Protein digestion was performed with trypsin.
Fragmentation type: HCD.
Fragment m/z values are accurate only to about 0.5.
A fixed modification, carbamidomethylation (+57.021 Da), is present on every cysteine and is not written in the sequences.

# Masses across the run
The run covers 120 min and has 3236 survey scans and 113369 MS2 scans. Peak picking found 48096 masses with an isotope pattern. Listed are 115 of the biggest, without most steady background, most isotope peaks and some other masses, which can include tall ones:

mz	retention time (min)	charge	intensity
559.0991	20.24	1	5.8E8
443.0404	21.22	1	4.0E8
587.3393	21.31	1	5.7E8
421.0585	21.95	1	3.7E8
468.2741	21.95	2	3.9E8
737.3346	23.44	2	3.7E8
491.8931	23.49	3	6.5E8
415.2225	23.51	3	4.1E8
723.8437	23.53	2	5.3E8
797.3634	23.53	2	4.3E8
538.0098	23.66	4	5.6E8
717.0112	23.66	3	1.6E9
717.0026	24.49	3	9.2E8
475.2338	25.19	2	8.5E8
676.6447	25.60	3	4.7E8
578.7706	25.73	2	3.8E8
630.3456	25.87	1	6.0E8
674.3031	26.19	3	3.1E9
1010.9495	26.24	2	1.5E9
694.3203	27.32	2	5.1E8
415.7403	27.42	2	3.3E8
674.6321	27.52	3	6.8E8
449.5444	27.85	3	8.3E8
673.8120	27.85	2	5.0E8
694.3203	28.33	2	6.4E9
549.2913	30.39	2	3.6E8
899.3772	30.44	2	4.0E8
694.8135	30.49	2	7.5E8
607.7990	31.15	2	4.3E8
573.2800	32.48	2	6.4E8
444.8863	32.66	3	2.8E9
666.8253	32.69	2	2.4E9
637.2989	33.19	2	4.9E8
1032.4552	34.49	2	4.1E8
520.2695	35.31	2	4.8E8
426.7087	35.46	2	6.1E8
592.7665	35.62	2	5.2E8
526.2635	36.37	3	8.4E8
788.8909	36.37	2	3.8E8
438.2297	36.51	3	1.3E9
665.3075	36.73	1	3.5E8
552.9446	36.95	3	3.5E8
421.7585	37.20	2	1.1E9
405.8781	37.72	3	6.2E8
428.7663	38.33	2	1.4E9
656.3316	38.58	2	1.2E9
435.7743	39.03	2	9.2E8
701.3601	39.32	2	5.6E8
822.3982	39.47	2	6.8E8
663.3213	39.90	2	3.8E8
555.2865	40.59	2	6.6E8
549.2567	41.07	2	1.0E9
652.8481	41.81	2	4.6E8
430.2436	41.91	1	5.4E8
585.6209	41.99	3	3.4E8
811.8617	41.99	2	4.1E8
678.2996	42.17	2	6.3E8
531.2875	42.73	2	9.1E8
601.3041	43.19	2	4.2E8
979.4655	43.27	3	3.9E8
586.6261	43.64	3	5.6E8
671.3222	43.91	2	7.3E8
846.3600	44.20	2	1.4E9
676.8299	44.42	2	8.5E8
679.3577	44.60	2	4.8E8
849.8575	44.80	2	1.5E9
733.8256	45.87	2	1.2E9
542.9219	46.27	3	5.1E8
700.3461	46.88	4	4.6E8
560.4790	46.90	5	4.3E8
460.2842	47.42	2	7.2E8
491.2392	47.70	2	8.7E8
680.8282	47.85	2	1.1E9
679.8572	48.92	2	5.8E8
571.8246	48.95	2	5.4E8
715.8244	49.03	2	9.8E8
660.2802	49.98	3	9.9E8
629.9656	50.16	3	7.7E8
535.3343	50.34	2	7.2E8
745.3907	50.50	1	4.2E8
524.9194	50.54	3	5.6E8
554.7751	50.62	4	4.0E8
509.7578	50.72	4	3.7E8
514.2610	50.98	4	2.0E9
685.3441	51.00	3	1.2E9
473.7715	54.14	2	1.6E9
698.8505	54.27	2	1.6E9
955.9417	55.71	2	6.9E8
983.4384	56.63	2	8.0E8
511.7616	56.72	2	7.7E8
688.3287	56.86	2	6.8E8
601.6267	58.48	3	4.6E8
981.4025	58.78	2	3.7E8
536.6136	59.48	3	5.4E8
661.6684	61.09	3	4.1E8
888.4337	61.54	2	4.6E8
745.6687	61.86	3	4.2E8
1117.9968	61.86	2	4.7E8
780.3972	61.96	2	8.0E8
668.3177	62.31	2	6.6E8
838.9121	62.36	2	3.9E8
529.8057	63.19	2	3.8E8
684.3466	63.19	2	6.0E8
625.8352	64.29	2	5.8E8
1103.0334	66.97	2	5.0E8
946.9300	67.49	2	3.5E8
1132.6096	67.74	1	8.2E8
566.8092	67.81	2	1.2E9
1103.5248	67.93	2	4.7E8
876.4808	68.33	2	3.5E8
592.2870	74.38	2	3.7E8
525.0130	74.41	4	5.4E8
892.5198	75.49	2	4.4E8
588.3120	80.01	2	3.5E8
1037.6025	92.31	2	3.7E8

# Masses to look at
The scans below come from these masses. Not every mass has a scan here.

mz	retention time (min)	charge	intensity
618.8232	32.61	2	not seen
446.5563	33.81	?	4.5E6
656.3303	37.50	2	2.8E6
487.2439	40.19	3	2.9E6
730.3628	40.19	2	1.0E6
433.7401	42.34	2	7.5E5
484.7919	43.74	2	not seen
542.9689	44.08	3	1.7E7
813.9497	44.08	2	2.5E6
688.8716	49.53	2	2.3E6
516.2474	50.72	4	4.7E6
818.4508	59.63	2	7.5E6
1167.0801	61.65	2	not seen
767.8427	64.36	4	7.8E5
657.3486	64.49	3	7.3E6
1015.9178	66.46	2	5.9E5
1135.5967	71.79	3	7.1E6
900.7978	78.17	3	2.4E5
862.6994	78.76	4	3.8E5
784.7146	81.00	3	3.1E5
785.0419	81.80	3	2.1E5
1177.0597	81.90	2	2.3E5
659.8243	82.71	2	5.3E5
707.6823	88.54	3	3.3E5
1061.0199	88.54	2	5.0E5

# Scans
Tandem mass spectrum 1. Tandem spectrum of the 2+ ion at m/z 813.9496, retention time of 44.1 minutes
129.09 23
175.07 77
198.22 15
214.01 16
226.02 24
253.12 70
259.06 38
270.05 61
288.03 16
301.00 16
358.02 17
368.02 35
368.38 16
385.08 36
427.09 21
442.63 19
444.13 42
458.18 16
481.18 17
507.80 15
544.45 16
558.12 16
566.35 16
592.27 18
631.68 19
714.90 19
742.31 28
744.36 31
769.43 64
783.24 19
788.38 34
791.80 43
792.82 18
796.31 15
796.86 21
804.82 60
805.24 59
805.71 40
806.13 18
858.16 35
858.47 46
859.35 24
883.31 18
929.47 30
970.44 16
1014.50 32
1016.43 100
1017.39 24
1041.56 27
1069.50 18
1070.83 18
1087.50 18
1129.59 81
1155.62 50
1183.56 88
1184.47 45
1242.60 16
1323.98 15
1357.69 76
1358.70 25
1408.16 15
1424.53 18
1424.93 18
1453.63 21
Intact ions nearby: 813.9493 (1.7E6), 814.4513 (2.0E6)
Likeliest peptide: IRDLLSANSVNPATR
Probability correct: 99%
Peak labels: y1 at 175.07, y4 at 444.13, y5 at 558.12, y7 at 744.36, y8 at 858.47, y9 at 929.47, y10 at 1016.43, y11 at 1129.59, y12 at 1242.60, y13 at 1357.69, b2 at 270.05, b3 at 385.08, b7 at 769.43, b8 at 883.31, b9 at 970.44, b10 at 1069.50, b11 at 1183.56, b11++ at 592.27, y2-NH3 at 259.06, y4-NH3 at 427.09, b2-NH3 at 253.12, b4-NH3 at 481.18, a10 at 1041.56, precursor-H2O++ at 804.82, y8 iso1 at 859.35, y10 iso1 at 1017.39, b11 iso1 at 1184.47, y13 iso1 at 1358.70

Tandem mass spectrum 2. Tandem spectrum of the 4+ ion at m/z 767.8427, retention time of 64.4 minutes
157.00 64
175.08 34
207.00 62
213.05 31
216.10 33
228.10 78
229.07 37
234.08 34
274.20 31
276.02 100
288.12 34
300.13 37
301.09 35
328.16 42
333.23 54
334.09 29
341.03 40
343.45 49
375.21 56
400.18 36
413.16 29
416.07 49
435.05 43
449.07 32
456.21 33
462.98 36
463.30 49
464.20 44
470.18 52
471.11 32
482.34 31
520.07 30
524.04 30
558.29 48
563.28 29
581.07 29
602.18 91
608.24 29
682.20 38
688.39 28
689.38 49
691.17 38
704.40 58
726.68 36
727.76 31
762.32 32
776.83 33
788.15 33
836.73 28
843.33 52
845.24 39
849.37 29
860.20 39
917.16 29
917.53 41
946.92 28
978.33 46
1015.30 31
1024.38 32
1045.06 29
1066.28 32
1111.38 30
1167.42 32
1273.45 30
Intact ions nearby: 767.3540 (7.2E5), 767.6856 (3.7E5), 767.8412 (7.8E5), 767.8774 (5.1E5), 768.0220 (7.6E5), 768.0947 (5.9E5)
Likeliest peptide: [Carbamyl]-LALDVAHIHEECCQGNSLECLQDGEK
Probability correct: 40%
Peak labels: y2 at 276.02, y3 at 333.23, y6 at 689.38, y7 at 849.37, y8 at 978.33, b1 at 157.00, b2 at 228.10, b3 at 341.03, b4 at 456.21, b14++ at 860.20, b6-H2O at 608.24

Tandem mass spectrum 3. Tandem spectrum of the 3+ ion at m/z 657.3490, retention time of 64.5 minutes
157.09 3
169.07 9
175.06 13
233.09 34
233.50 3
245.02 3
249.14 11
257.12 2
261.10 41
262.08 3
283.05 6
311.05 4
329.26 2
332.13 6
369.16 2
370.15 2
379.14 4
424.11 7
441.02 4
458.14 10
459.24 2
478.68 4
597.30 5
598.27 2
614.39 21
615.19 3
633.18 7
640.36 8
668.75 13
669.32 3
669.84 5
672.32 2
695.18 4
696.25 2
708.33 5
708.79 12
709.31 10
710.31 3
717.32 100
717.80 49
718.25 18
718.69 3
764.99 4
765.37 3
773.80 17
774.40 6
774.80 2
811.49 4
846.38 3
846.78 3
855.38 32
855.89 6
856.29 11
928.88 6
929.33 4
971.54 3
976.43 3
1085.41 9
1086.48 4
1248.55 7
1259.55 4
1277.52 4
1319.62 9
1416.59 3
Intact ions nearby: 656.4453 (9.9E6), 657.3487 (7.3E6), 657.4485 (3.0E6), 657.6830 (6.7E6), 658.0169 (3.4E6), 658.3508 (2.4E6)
Likeliest peptide: IFYLPAYNCTLRPVSR
Probability correct: 99%
Peak labels: y1 at 175.06, y4 at 458.14, y5 at 614.39, y10++ at 633.18, y11++ at 668.75, y12++ at 717.32, y13++ at 773.80, y15++ at 928.88, b2 at 261.10, b3 at 424.11, y1-H2O at 157.09, y2-NH3 at 245.02, y5-NH3 at 597.30, y6-H2O at 709.31, y7-NH3 at 811.49, y9-NH3 at 1085.41, y11-NH3 at 1319.62, a2 at 233.09, y12-NH3++ or y12-H2O++ at 708.79, y14++ or b14++ at 855.38, y4 iso1 at 459.24, y5-NH3 iso1 at 598.27, y5 iso1 at 615.19, y6-H2O iso1 at 710.31, y9-NH3 iso1 at 1086.48

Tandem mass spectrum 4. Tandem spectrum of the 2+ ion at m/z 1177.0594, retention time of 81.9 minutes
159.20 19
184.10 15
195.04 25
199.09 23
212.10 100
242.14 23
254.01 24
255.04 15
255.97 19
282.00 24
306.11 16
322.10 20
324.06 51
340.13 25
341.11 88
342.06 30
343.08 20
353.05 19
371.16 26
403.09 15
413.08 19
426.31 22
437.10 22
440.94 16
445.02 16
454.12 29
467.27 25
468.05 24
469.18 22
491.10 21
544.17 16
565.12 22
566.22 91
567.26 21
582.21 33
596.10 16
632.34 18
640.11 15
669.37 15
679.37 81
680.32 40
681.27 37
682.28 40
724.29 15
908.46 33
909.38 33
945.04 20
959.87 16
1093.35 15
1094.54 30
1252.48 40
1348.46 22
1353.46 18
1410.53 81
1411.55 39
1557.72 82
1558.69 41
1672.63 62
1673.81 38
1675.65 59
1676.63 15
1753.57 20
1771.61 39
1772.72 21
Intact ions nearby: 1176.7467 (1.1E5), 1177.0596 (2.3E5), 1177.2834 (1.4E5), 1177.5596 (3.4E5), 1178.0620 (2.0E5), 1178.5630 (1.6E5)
Likeliest peptide: NPELQVDFGTGTGEGGDIPFRF
Probability correct: 99%
Peak labels: y2 at 322.10, y4 at 566.22, y5 at 679.37, y8 at 908.46, y10 at 1094.54, y12 at 1252.48, y13 at 1353.46, y14 at 1410.53, y15 at 1557.72, y16 at 1672.63, y17 at 1771.61, b2 at 212.10, b3 at 341.11, b4 at 454.12, b5 at 582.21, b2-NH3 at 195.04, b3-NH3 at 324.06, b4-NH3 at 437.10, b5-NH3 at 565.12, a2 at 184.10, y4 iso1 at 567.26, y5 iso1 at 680.32, y14 iso1 at 1411.55, y15 iso1 at 1558.69, y16 iso1 at 1673.81, y17 iso1 at 1772.72

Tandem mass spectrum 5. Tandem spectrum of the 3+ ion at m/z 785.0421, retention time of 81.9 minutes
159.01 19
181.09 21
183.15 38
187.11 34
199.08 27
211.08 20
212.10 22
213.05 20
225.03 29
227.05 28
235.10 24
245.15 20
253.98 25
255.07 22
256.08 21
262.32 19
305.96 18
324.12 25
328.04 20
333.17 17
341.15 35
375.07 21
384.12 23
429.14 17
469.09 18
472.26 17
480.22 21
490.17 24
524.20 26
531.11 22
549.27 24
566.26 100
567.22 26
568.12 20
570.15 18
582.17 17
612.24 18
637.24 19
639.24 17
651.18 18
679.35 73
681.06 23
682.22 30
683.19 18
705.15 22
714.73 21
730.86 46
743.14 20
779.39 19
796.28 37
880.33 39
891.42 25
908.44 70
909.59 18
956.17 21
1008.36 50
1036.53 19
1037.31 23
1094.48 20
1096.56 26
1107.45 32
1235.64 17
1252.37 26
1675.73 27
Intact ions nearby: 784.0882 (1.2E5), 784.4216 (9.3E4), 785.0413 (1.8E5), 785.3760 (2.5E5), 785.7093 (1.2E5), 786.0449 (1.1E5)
The same neutral mass as scan 4, in a different charge state and at about the same time. Shared peaks include that scan's b2, b3, b5, y4, y5, y8 and y10.
Likeliest peptide: NPELQVDFGTGTGEGGDIPFRF
Probability correct: 99%
Peak labels: y3 at 469.09, y3++ at 235.10, y4 at 566.26, y5 at 679.35, y8 at 908.44, y10 at 1094.48, b2 at 212.10, b3 at 341.15, b5 at 582.17, b7 at 796.28, b8++ at 472.26, y4-NH3 at 549.27, y8-NH3 at 891.42, b3-NH3 at 324.12, y4 iso1 at 567.22, y8 iso1 at 909.59

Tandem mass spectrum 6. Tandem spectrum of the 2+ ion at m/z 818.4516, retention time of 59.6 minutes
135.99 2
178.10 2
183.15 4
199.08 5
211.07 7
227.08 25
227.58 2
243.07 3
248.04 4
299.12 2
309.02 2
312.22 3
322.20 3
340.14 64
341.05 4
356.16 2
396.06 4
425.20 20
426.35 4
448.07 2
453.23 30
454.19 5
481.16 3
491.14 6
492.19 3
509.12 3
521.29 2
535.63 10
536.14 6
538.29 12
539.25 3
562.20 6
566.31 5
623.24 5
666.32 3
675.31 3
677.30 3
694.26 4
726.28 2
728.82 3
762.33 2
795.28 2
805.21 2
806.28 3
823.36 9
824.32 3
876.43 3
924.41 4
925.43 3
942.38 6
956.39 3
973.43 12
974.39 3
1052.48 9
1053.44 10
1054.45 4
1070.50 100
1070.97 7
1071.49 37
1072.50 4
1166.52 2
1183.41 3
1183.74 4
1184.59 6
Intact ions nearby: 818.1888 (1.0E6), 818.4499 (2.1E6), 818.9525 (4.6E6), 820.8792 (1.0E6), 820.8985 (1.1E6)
Likeliest peptide: IPELLPPNSINAETK
Probability correct: 99%
Peak labels: y2 at 248.04, y4 at 448.07, y5 at 562.20, y6 at 675.31, y7 at 762.33, y8 at 876.43, y9 at 973.43, y10 at 1070.50, y10++ at 535.63, b2 at 211.07, b3 at 340.14, b4 at 453.23, b5 at 566.31, y9-NH3 at 956.39, y10-H2O at 1052.48, y10-NH3 at 1053.44, y11-NH3 at 1166.52, b3-H2O at 322.20, a2 at 183.15, a3 at 312.22, a4 at 425.20, a5 at 538.29, b4 iso1 at 454.19, y9 iso1 at 974.39, y10-NH3 iso1 at 1054.45

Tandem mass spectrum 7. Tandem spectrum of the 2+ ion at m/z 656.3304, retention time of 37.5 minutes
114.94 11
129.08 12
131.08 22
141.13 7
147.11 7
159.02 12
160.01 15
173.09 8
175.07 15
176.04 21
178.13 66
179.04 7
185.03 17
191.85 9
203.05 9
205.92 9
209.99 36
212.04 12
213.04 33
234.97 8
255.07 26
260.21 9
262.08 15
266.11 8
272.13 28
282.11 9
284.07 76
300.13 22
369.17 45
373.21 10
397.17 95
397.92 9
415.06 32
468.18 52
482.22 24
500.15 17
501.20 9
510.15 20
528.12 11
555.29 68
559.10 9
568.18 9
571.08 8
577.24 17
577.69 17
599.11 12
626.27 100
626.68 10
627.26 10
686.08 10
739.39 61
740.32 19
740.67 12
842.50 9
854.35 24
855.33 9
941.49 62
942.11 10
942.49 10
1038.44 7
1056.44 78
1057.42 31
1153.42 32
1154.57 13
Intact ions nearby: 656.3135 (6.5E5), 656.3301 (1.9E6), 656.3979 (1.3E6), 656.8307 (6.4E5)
Likeliest peptide: SAPDSDLASPVPR
Probability correct: 99%
Peak labels: y1 at 175.07, y2 at 272.13, y4 at 468.18, y5 at 555.29, y6 at 626.27, y7 at 739.39, y8 at 854.35, y9 at 941.49, y10 at 1056.44, y11 at 1153.42, y11++ at 577.24, b2 at 159.02, y2-NH3 at 255.07, y10-H2O at 1038.44, b2-H2O at 141.13, a2 at 131.08, y7 iso1 at 740.32, y8 iso1 at 855.33, y10 iso1 at 1057.42, y11 iso1 at 1154.57

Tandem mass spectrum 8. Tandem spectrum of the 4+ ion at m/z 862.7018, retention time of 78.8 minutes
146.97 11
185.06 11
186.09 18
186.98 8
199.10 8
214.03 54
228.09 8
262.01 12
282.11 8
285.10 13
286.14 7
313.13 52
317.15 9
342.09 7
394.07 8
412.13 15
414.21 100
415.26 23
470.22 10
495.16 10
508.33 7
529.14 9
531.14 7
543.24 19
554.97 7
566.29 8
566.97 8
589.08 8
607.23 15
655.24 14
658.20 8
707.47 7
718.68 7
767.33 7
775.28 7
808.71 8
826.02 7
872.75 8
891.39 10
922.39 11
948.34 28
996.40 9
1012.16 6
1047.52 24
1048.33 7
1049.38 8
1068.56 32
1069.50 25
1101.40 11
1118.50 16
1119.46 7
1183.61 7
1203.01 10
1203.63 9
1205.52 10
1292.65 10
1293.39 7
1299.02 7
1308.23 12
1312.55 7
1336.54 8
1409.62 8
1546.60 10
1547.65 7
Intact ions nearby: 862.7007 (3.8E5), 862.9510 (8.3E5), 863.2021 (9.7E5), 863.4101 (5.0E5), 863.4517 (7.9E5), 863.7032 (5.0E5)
Likeliest peptide: [Carbamyl]-GIVVTAYSPLGSPDRPWAKPEDPSILEDPGIK
Probability correct: 40%
Peak labels: y1 at 146.97, y3 at 317.15, y4 at 414.21, y5 at 529.14, y6 at 658.20, y10 at 1068.56, y11 at 1183.61, y12 at 1312.55, y13 at 1409.62, y22++ at 1203.01, b2 at 214.03, b3 at 313.13, b4 at 412.13, b4-H2O at 394.07, b5-H2O at 495.16, b6-H2O at 566.29, a2 at 186.09, a3 at 285.10, b11 or b31+++ at 1101.40, y4 iso1 at 415.26, y10 iso1 at 1069.50

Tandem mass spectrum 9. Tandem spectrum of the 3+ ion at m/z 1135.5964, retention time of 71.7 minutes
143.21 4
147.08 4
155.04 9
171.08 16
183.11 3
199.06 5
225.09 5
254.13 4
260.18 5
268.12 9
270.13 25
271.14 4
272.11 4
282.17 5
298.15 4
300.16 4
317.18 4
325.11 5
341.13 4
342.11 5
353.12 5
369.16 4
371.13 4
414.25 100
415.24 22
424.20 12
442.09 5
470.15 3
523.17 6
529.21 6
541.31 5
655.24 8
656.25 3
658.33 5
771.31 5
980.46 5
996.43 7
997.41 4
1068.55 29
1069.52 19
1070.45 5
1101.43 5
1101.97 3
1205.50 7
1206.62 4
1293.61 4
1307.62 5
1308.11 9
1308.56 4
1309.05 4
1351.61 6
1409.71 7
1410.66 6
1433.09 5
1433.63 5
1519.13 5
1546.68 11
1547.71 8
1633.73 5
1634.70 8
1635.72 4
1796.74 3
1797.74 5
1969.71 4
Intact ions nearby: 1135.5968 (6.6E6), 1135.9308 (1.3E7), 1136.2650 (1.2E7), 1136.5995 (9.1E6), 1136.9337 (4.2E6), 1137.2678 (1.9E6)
Likeliest peptide: GIVVTAYSPLGSPDRPWAKPEDPSILEDPGIK
Probability correct: 99%
Peak labels: y1 at 147.08, y2 at 260.18, y3 at 317.18, y4 at 414.25, y5 at 529.21, y6 at 658.33, y7 at 771.31, y10 at 1068.55, y13 at 1409.71, y24++ at 1308.11, b2 at 171.08, b3 at 270.13, b4 at 369.16, b5 at 470.15, b6 at 541.31, y3-NH3 at 300.16, a2 at 143.21, y4 iso1 at 415.24, y10 iso1 at 1069.52, y13 iso1 at 1410.66

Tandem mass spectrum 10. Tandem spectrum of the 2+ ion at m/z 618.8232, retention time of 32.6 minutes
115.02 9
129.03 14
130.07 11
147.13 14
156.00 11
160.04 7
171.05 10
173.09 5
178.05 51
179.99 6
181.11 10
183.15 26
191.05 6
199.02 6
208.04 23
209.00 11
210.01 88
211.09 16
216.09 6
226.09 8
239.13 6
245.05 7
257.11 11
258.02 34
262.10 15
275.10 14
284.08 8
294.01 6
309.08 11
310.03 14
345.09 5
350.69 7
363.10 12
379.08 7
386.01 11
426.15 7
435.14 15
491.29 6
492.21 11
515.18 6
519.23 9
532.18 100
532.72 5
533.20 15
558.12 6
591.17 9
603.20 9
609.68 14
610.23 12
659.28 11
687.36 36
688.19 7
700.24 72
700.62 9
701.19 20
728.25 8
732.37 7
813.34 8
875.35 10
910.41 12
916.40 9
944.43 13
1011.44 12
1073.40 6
Likeliest peptide: QPTPLPAPCQK
Probability correct: 99%
Peak labels: y1 at 147.13, y2 at 275.10, y3 at 435.14, y4 at 532.18, y5 at 603.20, y6 at 700.24, y6++ at 350.69, y7 at 813.34, y8 at 910.41, y9 at 1011.44, b2 at 226.09, y1-H2O at 129.03, y2-H2O at 257.11, y4-NH3 at 515.18, b2-H2O at 208.04, b3-H2O at 309.08, b3-NH3 at 310.03, b5-H2O at 519.23, b7-H2O at 687.36, b9-H2O at 944.43, b10-NH3 at 1073.40, precursor-H2O++ at 609.68, b7-H2O iso1 at 688.19

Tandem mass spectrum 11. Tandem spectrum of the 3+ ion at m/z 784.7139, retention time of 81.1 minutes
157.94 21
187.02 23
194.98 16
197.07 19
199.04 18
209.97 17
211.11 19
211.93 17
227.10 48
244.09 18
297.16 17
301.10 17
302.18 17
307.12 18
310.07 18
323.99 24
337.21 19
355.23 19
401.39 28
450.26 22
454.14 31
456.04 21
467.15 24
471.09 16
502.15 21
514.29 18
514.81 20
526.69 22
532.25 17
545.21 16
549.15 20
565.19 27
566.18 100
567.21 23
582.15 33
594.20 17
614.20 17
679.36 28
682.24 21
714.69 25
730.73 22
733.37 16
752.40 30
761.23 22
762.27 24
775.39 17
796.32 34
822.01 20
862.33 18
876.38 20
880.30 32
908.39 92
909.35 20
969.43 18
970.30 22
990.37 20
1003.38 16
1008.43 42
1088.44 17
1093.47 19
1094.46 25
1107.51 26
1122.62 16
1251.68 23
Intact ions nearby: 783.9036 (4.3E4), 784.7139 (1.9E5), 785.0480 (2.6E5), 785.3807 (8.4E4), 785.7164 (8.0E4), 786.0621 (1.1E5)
Likeliest peptide: NPELQVDFGTGTGQGGDIPFRF
Probability correct: 90%
Peak labels: y4 at 566.18, y5 at 679.36, y8 at 908.39, y10 at 1093.47, y12 at 1251.68, b4 at 454.14, b5 at 582.15, b7 at 796.32, b21++ at 1094.46, b2-NH3 at 194.98, b5-NH3 at 565.19, y4 iso1 at 567.21, y8 iso1 at 909.35

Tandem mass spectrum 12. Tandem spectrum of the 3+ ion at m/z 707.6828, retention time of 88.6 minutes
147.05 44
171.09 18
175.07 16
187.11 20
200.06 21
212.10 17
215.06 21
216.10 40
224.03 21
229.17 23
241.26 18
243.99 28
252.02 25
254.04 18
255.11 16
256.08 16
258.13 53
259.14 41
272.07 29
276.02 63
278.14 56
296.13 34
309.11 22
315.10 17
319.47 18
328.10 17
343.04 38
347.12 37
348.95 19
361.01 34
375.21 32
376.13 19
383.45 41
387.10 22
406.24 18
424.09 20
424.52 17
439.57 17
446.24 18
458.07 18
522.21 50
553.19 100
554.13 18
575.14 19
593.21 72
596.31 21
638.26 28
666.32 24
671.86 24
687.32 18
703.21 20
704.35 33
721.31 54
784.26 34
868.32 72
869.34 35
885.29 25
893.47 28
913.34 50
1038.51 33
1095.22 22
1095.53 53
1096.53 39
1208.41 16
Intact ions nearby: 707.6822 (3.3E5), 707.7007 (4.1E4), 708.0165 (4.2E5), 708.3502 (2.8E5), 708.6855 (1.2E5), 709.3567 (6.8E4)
Likeliest peptide: ECAPPTQELGGLFQAFVEK
Probability correct: 99%
Peak labels: y1 at 147.05, y2 at 276.02, y3 at 375.21, y4 at 522.21, y5 at 593.21, y6 at 721.31, y7 at 868.32, y9 at 1038.51, y10 at 1095.53, b3 at 361.01, b4 at 458.07, b7 at 784.26, b8 at 913.34, y6-H2O at 703.21, b2-H2O at 272.07, b3-H2O at 343.04, b6-H2O at 638.26, a8 at 885.29, y7 iso1 at 869.34, y10 iso1 at 1096.53

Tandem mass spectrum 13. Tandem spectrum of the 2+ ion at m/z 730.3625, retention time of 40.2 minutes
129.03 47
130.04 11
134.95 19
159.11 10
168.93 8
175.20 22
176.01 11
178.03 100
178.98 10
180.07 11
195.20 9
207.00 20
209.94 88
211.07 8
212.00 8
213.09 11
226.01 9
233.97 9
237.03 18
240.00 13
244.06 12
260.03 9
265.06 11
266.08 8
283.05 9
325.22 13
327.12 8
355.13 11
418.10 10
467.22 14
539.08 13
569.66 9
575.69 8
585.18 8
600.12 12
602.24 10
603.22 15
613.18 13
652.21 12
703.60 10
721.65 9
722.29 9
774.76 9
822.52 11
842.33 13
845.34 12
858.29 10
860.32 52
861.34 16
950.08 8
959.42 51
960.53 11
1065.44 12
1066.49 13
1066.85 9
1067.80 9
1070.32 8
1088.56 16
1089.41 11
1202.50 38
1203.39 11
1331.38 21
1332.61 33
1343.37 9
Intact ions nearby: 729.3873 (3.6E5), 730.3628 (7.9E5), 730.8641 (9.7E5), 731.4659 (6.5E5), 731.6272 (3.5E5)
Likeliest peptide: KENEVEEWQLR
Probability correct: 99%
Peak labels: y1 at 175.20, y4 at 602.24, y6 at 860.32, y7 at 959.42, y8 at 1088.56, y9 at 1202.50, y10 at 1331.38, b5 at 600.12, b7 at 858.29, y4-NH3 at 585.18, y6-H2O at 842.33, b2-H2O at 240.00, b3-NH3 at 355.13, imm. W at 159.11, y6 iso1 at 861.34, y7 iso1 at 960.53, y8 iso1 at 1089.41, y9 iso1 at 1203.39

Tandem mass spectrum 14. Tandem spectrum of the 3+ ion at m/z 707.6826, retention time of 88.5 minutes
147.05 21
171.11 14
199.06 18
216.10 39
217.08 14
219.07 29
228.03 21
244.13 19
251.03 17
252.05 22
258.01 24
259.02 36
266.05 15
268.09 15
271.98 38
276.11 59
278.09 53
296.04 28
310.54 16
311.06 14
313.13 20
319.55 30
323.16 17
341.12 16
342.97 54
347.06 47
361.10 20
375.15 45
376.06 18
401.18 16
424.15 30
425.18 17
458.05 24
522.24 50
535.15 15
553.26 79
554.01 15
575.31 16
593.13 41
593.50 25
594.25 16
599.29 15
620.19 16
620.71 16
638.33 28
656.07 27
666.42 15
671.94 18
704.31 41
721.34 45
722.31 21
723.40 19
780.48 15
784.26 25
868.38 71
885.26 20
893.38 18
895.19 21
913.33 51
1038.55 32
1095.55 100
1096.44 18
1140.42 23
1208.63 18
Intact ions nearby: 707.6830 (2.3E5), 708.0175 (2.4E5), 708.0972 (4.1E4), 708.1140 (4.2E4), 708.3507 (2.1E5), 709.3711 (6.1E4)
Same precursor as scan 12 and at about the same time. Shared peaks include scan 12's y2, y3, y4, y5, y6, y7, y9 and y10.
Likeliest peptide: ECAPPTQELGGLFQAFVEK
Probability correct: 99%
Peak labels: y1 at 147.05, y2 at 276.11, y3 at 375.15, y4 at 522.24, y5 at 593.13, y6 at 721.34, y7 at 868.38, y9 at 1038.55, y10 at 1095.55, y11 at 1208.63, b3 at 361.10, b4 at 458.05, b5++ at 278.09, b7 at 784.26, b8 at 913.33, b11 at 1140.42, y5-H2O at 575.31, y6-NH3 at 704.31, b2-H2O at 271.98, y6 iso1 at 722.31, y10 iso1 at 1096.44

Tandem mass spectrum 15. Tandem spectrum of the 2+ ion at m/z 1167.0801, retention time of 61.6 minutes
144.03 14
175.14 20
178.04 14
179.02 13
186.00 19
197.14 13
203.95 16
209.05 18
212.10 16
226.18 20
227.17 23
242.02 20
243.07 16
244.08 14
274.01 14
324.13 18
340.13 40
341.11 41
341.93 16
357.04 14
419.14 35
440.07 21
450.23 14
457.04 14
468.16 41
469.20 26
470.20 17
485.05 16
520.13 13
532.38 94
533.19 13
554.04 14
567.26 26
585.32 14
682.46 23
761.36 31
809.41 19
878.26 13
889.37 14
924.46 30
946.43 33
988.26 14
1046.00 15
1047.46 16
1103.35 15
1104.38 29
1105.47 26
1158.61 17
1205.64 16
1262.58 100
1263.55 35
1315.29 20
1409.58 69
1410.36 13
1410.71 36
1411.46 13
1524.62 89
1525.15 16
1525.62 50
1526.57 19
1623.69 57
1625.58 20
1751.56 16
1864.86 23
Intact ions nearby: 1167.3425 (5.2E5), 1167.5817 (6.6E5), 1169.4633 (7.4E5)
Likeliest peptide: KNPELQVDFGTGTGQGGDIPFR
Probability correct: 99%
Peak labels: y1 at 175.14, y3 at 419.14, y4 at 532.38, y7 at 761.36, y8 at 889.37, y9 at 946.43, y10 at 1047.46, y11 at 1104.38, y12 at 1205.64, y13 at 1262.58, y14 at 1409.58, y15 at 1524.62, y16 at 1623.69, y18 at 1864.86, y20++ at 1046.00, b2 at 243.07, b3 at 340.13, b4 at 469.20, b7 at 809.41, b8 at 924.46, b2-NH3 at 226.18, y4 iso1 at 533.19, y13 iso1 at 1263.55

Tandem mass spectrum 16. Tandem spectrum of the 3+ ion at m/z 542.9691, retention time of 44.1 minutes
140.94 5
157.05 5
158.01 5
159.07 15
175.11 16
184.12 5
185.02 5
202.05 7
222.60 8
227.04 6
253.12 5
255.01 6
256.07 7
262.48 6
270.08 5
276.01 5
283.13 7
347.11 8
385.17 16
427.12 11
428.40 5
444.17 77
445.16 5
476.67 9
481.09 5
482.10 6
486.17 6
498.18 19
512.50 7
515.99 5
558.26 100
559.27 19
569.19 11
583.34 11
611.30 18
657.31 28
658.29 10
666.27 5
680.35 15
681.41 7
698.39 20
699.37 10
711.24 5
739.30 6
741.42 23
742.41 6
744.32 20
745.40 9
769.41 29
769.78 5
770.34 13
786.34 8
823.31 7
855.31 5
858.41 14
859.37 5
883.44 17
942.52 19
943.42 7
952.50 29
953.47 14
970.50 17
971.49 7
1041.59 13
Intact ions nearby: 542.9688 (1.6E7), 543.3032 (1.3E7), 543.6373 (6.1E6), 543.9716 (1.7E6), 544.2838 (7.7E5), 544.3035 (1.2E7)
The same neutral mass as scan 1, in a different charge state and at about the same time. Recurring here: that scan's b7, b8, b9, y1, y4, y5, y7 and y8.
Likeliest peptide: IRDLLSANSVNPATR
Probability correct: 99%
Peak labels: y1 at 175.11, y2 at 276.01, y3 at 347.11, y4 at 444.17, y4++ at 222.60, y5 at 558.26, y6 at 657.31, y7 at 744.32, y8 at 858.41, b2 at 270.08, b4 at 498.18, b5 at 611.30, b6 at 698.39, b7 at 769.41, b8 at 883.44, b9 at 970.50, y1-H2O at 157.05, y4-NH3 at 427.12, b2-NH3 at 253.12, b6-H2O at 680.35, b9-H2O at 952.50, b3 or b7++ at 385.17, a5 or b11-H2O++ at 583.34, y4 iso1 at 445.16, y5 iso1 at 559.27, y6 iso1 at 658.29, b6 iso1 at 699.37, y7 iso1 at 745.40, y8 iso1 at 859.37, b9-H2O iso1 at 953.47, b9 iso1 at 971.49

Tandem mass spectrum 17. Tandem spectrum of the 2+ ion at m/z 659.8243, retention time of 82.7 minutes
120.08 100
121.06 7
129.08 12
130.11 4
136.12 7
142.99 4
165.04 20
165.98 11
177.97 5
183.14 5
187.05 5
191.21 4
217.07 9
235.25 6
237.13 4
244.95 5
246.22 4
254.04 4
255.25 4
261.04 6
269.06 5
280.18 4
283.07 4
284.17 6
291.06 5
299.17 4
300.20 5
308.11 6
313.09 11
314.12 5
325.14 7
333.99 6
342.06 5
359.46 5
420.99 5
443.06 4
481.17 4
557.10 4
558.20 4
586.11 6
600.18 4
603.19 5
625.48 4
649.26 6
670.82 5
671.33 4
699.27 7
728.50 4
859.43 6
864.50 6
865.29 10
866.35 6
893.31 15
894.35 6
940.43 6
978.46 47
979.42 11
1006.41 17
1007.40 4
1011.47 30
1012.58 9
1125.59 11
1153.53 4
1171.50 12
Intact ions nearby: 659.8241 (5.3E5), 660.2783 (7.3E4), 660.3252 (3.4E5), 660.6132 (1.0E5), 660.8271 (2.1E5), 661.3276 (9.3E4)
Likeliest peptide: FCANRPFLFF
Probability correct: 99%
Peak labels: y1 at 165.98, y2 at 313.09, y7 at 940.43, y8 at 1011.47, y9 at 1171.50, b2 at 308.11, b5 at 649.26, b7 at 893.31, b8 at 1006.41, b9 at 1153.53, a2 at 280.18, a7 at 865.29, a8 at 978.46, a9 at 1125.59, b7 iso1 at 894.35, b8 iso1 at 1007.40, y8 iso1 at 1012.58

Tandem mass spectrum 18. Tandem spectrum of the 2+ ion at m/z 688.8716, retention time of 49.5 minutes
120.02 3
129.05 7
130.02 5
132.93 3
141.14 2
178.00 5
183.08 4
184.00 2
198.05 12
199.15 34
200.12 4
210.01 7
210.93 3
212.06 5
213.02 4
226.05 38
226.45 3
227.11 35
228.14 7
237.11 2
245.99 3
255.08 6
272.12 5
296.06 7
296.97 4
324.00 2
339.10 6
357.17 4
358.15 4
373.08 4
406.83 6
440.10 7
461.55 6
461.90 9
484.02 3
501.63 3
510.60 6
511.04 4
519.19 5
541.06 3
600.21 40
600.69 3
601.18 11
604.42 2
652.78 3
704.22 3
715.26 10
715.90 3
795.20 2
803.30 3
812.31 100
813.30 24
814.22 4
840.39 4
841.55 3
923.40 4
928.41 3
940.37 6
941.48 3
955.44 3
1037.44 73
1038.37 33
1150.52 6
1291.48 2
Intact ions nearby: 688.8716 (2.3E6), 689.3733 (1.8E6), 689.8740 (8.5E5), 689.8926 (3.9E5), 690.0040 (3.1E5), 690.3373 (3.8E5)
Likeliest peptide: LLLPQPDCPAPR
Probability correct: 99%
Peak labels: y2 at 272.12, y4 at 440.10, y5 at 600.21, y6 at 715.26, y7 at 812.31, y7++ at 406.83, y8 at 940.37, y9 at 1037.44, y9++ at 519.19, y10 at 1150.52, y2-NH3 at 255.08, y7-NH3 at 795.20, y8-NH3 at 923.40, y8-H2O++ at 461.90, a2 at 199.15, y7 iso1 at 813.30, y8 iso1 at 941.48, y9 iso1 at 1038.37

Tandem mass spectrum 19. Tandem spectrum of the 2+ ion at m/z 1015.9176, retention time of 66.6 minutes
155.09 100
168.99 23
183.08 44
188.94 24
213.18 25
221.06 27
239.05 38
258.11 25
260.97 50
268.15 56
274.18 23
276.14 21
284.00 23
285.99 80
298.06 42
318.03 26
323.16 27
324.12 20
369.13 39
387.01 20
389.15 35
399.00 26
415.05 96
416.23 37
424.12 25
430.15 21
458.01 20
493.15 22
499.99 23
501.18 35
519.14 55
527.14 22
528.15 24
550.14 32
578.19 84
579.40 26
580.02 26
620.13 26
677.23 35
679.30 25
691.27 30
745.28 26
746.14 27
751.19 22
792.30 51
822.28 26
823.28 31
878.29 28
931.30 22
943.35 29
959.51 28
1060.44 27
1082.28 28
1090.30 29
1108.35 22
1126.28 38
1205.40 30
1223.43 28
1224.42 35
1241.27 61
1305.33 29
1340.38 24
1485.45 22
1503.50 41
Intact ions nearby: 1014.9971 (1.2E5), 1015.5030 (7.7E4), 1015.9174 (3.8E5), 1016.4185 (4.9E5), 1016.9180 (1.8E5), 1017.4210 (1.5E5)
Likeliest peptide: LPGMEYVDGDFQCHTFD
Probability correct: 99%
Peak labels: y4 at 519.14, y5 at 679.30, y9 at 1126.28, y10 at 1241.27, y11 at 1340.38, y12 at 1503.50, y16++ at 959.51, b3 at 268.15, b4 at 399.00, b5 at 528.15, b6 at 691.27, b11 at 1224.42, y4-H2O at 501.18, y9-H2O at 1108.35, y10-H2O at 1223.43, y12-H2O at 1485.45, a2 at 183.08

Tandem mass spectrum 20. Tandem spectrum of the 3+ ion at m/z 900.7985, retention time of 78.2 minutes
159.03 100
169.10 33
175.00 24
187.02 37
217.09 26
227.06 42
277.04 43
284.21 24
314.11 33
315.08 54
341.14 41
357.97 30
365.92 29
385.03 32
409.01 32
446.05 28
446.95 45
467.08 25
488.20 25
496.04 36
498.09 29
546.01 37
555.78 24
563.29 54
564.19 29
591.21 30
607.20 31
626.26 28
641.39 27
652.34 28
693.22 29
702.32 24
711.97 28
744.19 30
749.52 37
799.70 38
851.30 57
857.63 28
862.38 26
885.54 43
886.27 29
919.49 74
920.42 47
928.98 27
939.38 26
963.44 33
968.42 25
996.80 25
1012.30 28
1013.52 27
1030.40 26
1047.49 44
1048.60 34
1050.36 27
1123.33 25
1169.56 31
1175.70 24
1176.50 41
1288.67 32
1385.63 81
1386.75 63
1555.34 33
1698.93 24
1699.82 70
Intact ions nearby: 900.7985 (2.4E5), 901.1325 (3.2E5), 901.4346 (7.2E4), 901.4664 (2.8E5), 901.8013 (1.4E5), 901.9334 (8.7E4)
Likeliest peptide: EFWQVLQAPDTPLQQGIADYRPK
Probability correct: 98%
Peak labels: y4 at 563.29, y6 at 749.52, y7 at 862.38, y8 at 919.49, y9 at 1047.49, y10 at 1175.70, y11 at 1288.67, y12 at 1385.63, y12++ at 693.22, y13++ at 744.19, y15 at 1698.93, y16++ at 885.54, b2 at 277.04, b4 at 591.21, b18++ at 1012.30, y9-NH3 at 1030.40, imm. W at 159.03, y8 iso1 at 920.42, y9 iso1 at 1048.60, y12 iso1 at 1386.75

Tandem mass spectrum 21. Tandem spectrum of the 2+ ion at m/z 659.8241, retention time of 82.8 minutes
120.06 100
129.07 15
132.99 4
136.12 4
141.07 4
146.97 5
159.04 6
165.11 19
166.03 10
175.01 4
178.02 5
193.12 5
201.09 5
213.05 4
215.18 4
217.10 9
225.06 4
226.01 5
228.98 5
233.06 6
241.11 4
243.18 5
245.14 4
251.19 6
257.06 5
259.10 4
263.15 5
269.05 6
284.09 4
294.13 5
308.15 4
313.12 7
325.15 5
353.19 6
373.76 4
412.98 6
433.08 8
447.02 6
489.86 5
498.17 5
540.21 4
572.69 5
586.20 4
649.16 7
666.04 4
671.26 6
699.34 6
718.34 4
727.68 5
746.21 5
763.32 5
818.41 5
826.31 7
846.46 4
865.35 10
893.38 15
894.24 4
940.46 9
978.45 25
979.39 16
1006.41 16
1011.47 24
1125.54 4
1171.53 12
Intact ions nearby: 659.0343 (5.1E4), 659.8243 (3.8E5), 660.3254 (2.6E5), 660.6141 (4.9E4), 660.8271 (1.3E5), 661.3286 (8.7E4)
Same precursor as scan 17 and at about the same time. Shared peaks include that scan's b5, b7, b8, y1, y2, y7, y8 and y9.
Likeliest peptide: FCANRPFLFF
Probability correct: 99%
Peak labels: y1 at 166.03, y2 at 313.12, y6 at 826.31, y7 at 940.46, y8 at 1011.47, y9 at 1171.53, y9++ at 586.20, b2 at 308.15, b5 at 649.16, b6 at 746.21, b7 at 893.38, b8 at 1006.41, a6 at 718.34, a7 at 865.35, a8 at 978.45, a9 at 1125.54, b7 iso1 at 894.24

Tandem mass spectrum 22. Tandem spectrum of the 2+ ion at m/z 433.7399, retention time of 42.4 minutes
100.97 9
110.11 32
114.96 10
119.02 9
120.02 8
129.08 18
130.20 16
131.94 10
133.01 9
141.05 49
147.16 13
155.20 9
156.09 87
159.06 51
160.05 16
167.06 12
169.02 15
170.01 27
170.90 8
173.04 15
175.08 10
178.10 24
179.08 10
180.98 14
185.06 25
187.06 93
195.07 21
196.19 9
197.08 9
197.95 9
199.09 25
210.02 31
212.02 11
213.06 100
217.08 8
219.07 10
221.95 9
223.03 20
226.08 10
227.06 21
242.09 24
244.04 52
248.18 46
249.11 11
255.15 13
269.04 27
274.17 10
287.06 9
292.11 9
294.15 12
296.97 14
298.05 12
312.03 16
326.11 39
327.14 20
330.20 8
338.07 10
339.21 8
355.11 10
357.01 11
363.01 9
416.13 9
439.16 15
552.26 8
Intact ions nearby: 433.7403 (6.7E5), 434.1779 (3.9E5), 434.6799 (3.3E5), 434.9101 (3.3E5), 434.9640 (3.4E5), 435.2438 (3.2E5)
Likeliest peptide: ADGALLLGH
Probability correct: 99%
Peak labels: y1 at 156.09, y2 at 213.06, y3 at 326.11, y4 at 439.16, y5 at 552.26, b2 at 187.06, b3 at 244.04, y2-H2O at 195.07, b2-H2O at 169.02, b3-H2O at 226.08, a2 at 159.06, imm. H at 110.11

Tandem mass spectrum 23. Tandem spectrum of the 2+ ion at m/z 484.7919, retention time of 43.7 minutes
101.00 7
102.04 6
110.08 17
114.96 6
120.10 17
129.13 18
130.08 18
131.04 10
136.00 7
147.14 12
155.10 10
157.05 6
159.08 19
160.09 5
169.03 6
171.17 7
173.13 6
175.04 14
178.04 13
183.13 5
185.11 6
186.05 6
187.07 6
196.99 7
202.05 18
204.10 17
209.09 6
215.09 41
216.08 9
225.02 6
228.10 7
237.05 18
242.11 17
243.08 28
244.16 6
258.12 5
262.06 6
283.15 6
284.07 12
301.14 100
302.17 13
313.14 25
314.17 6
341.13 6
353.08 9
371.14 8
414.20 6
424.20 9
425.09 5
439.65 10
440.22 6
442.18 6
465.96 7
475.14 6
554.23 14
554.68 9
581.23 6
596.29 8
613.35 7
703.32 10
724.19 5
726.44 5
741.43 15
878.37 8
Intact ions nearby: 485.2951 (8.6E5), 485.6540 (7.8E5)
Likeliest peptide: LELQAIPGK
Probability correct: 99%
Peak labels: y1 at 147.14, y2 at 204.10, y3 at 301.14, y4 at 414.20, y6 at 613.35, y7 at 726.44, b2 at 243.08, y1-H2O at 129.13, y2-H2O at 186.05, y2-NH3 at 187.07, y3-H2O at 283.15, y3-NH3 at 284.07, y6-NH3 at 596.29, b2-H2O at 225.02, a2 at 215.09

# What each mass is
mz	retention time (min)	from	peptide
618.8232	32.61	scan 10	QPTPLPAPCQK
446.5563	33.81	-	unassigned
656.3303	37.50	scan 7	SAPDSDLASPVPR
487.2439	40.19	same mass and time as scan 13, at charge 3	KENEVEEWQLR
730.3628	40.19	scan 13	KENEVEEWQLR
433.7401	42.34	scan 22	ADGALLLGH
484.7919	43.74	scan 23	LELQAIPGK
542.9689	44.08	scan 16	IRDLLSANSVNPATR
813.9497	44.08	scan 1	IRDLLSANSVNPATR
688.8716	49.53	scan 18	LLLPQPDCPAPR
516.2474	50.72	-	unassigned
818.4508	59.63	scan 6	IPELLPPNSINAETK
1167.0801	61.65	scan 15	KNPELQVDFGTGTGQGGDIPFR
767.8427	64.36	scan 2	[Carbamyl]-LALDVAHIHEECCQGNSLECLQDGEK (only a guess)
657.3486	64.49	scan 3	IFYLPAYNCTLRPVSR
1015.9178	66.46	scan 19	LPGMEYVDGDFQCHTFD
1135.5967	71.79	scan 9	GIVVTAYSPLGSPDRPWAKPEDPSILEDPGIK
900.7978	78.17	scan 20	EFWQVLQAPDTPLQQGIADYRPK
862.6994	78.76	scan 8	[Carbamyl]-GIVVTAYSPLGSPDRPWAKPEDPSILEDPGIK (only a guess)
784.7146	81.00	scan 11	NPELQVDFGTGTGQGGDIPFRF
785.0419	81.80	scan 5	NPELQVDFGTGTGEGGDIPFRF
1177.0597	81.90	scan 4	NPELQVDFGTGTGEGGDIPFRF
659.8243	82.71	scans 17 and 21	FCANRPFLFF
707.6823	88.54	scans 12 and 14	ECAPPTQELGGLFQAFVEK
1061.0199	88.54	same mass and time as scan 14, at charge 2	ECAPPTQELGGLFQAFVEK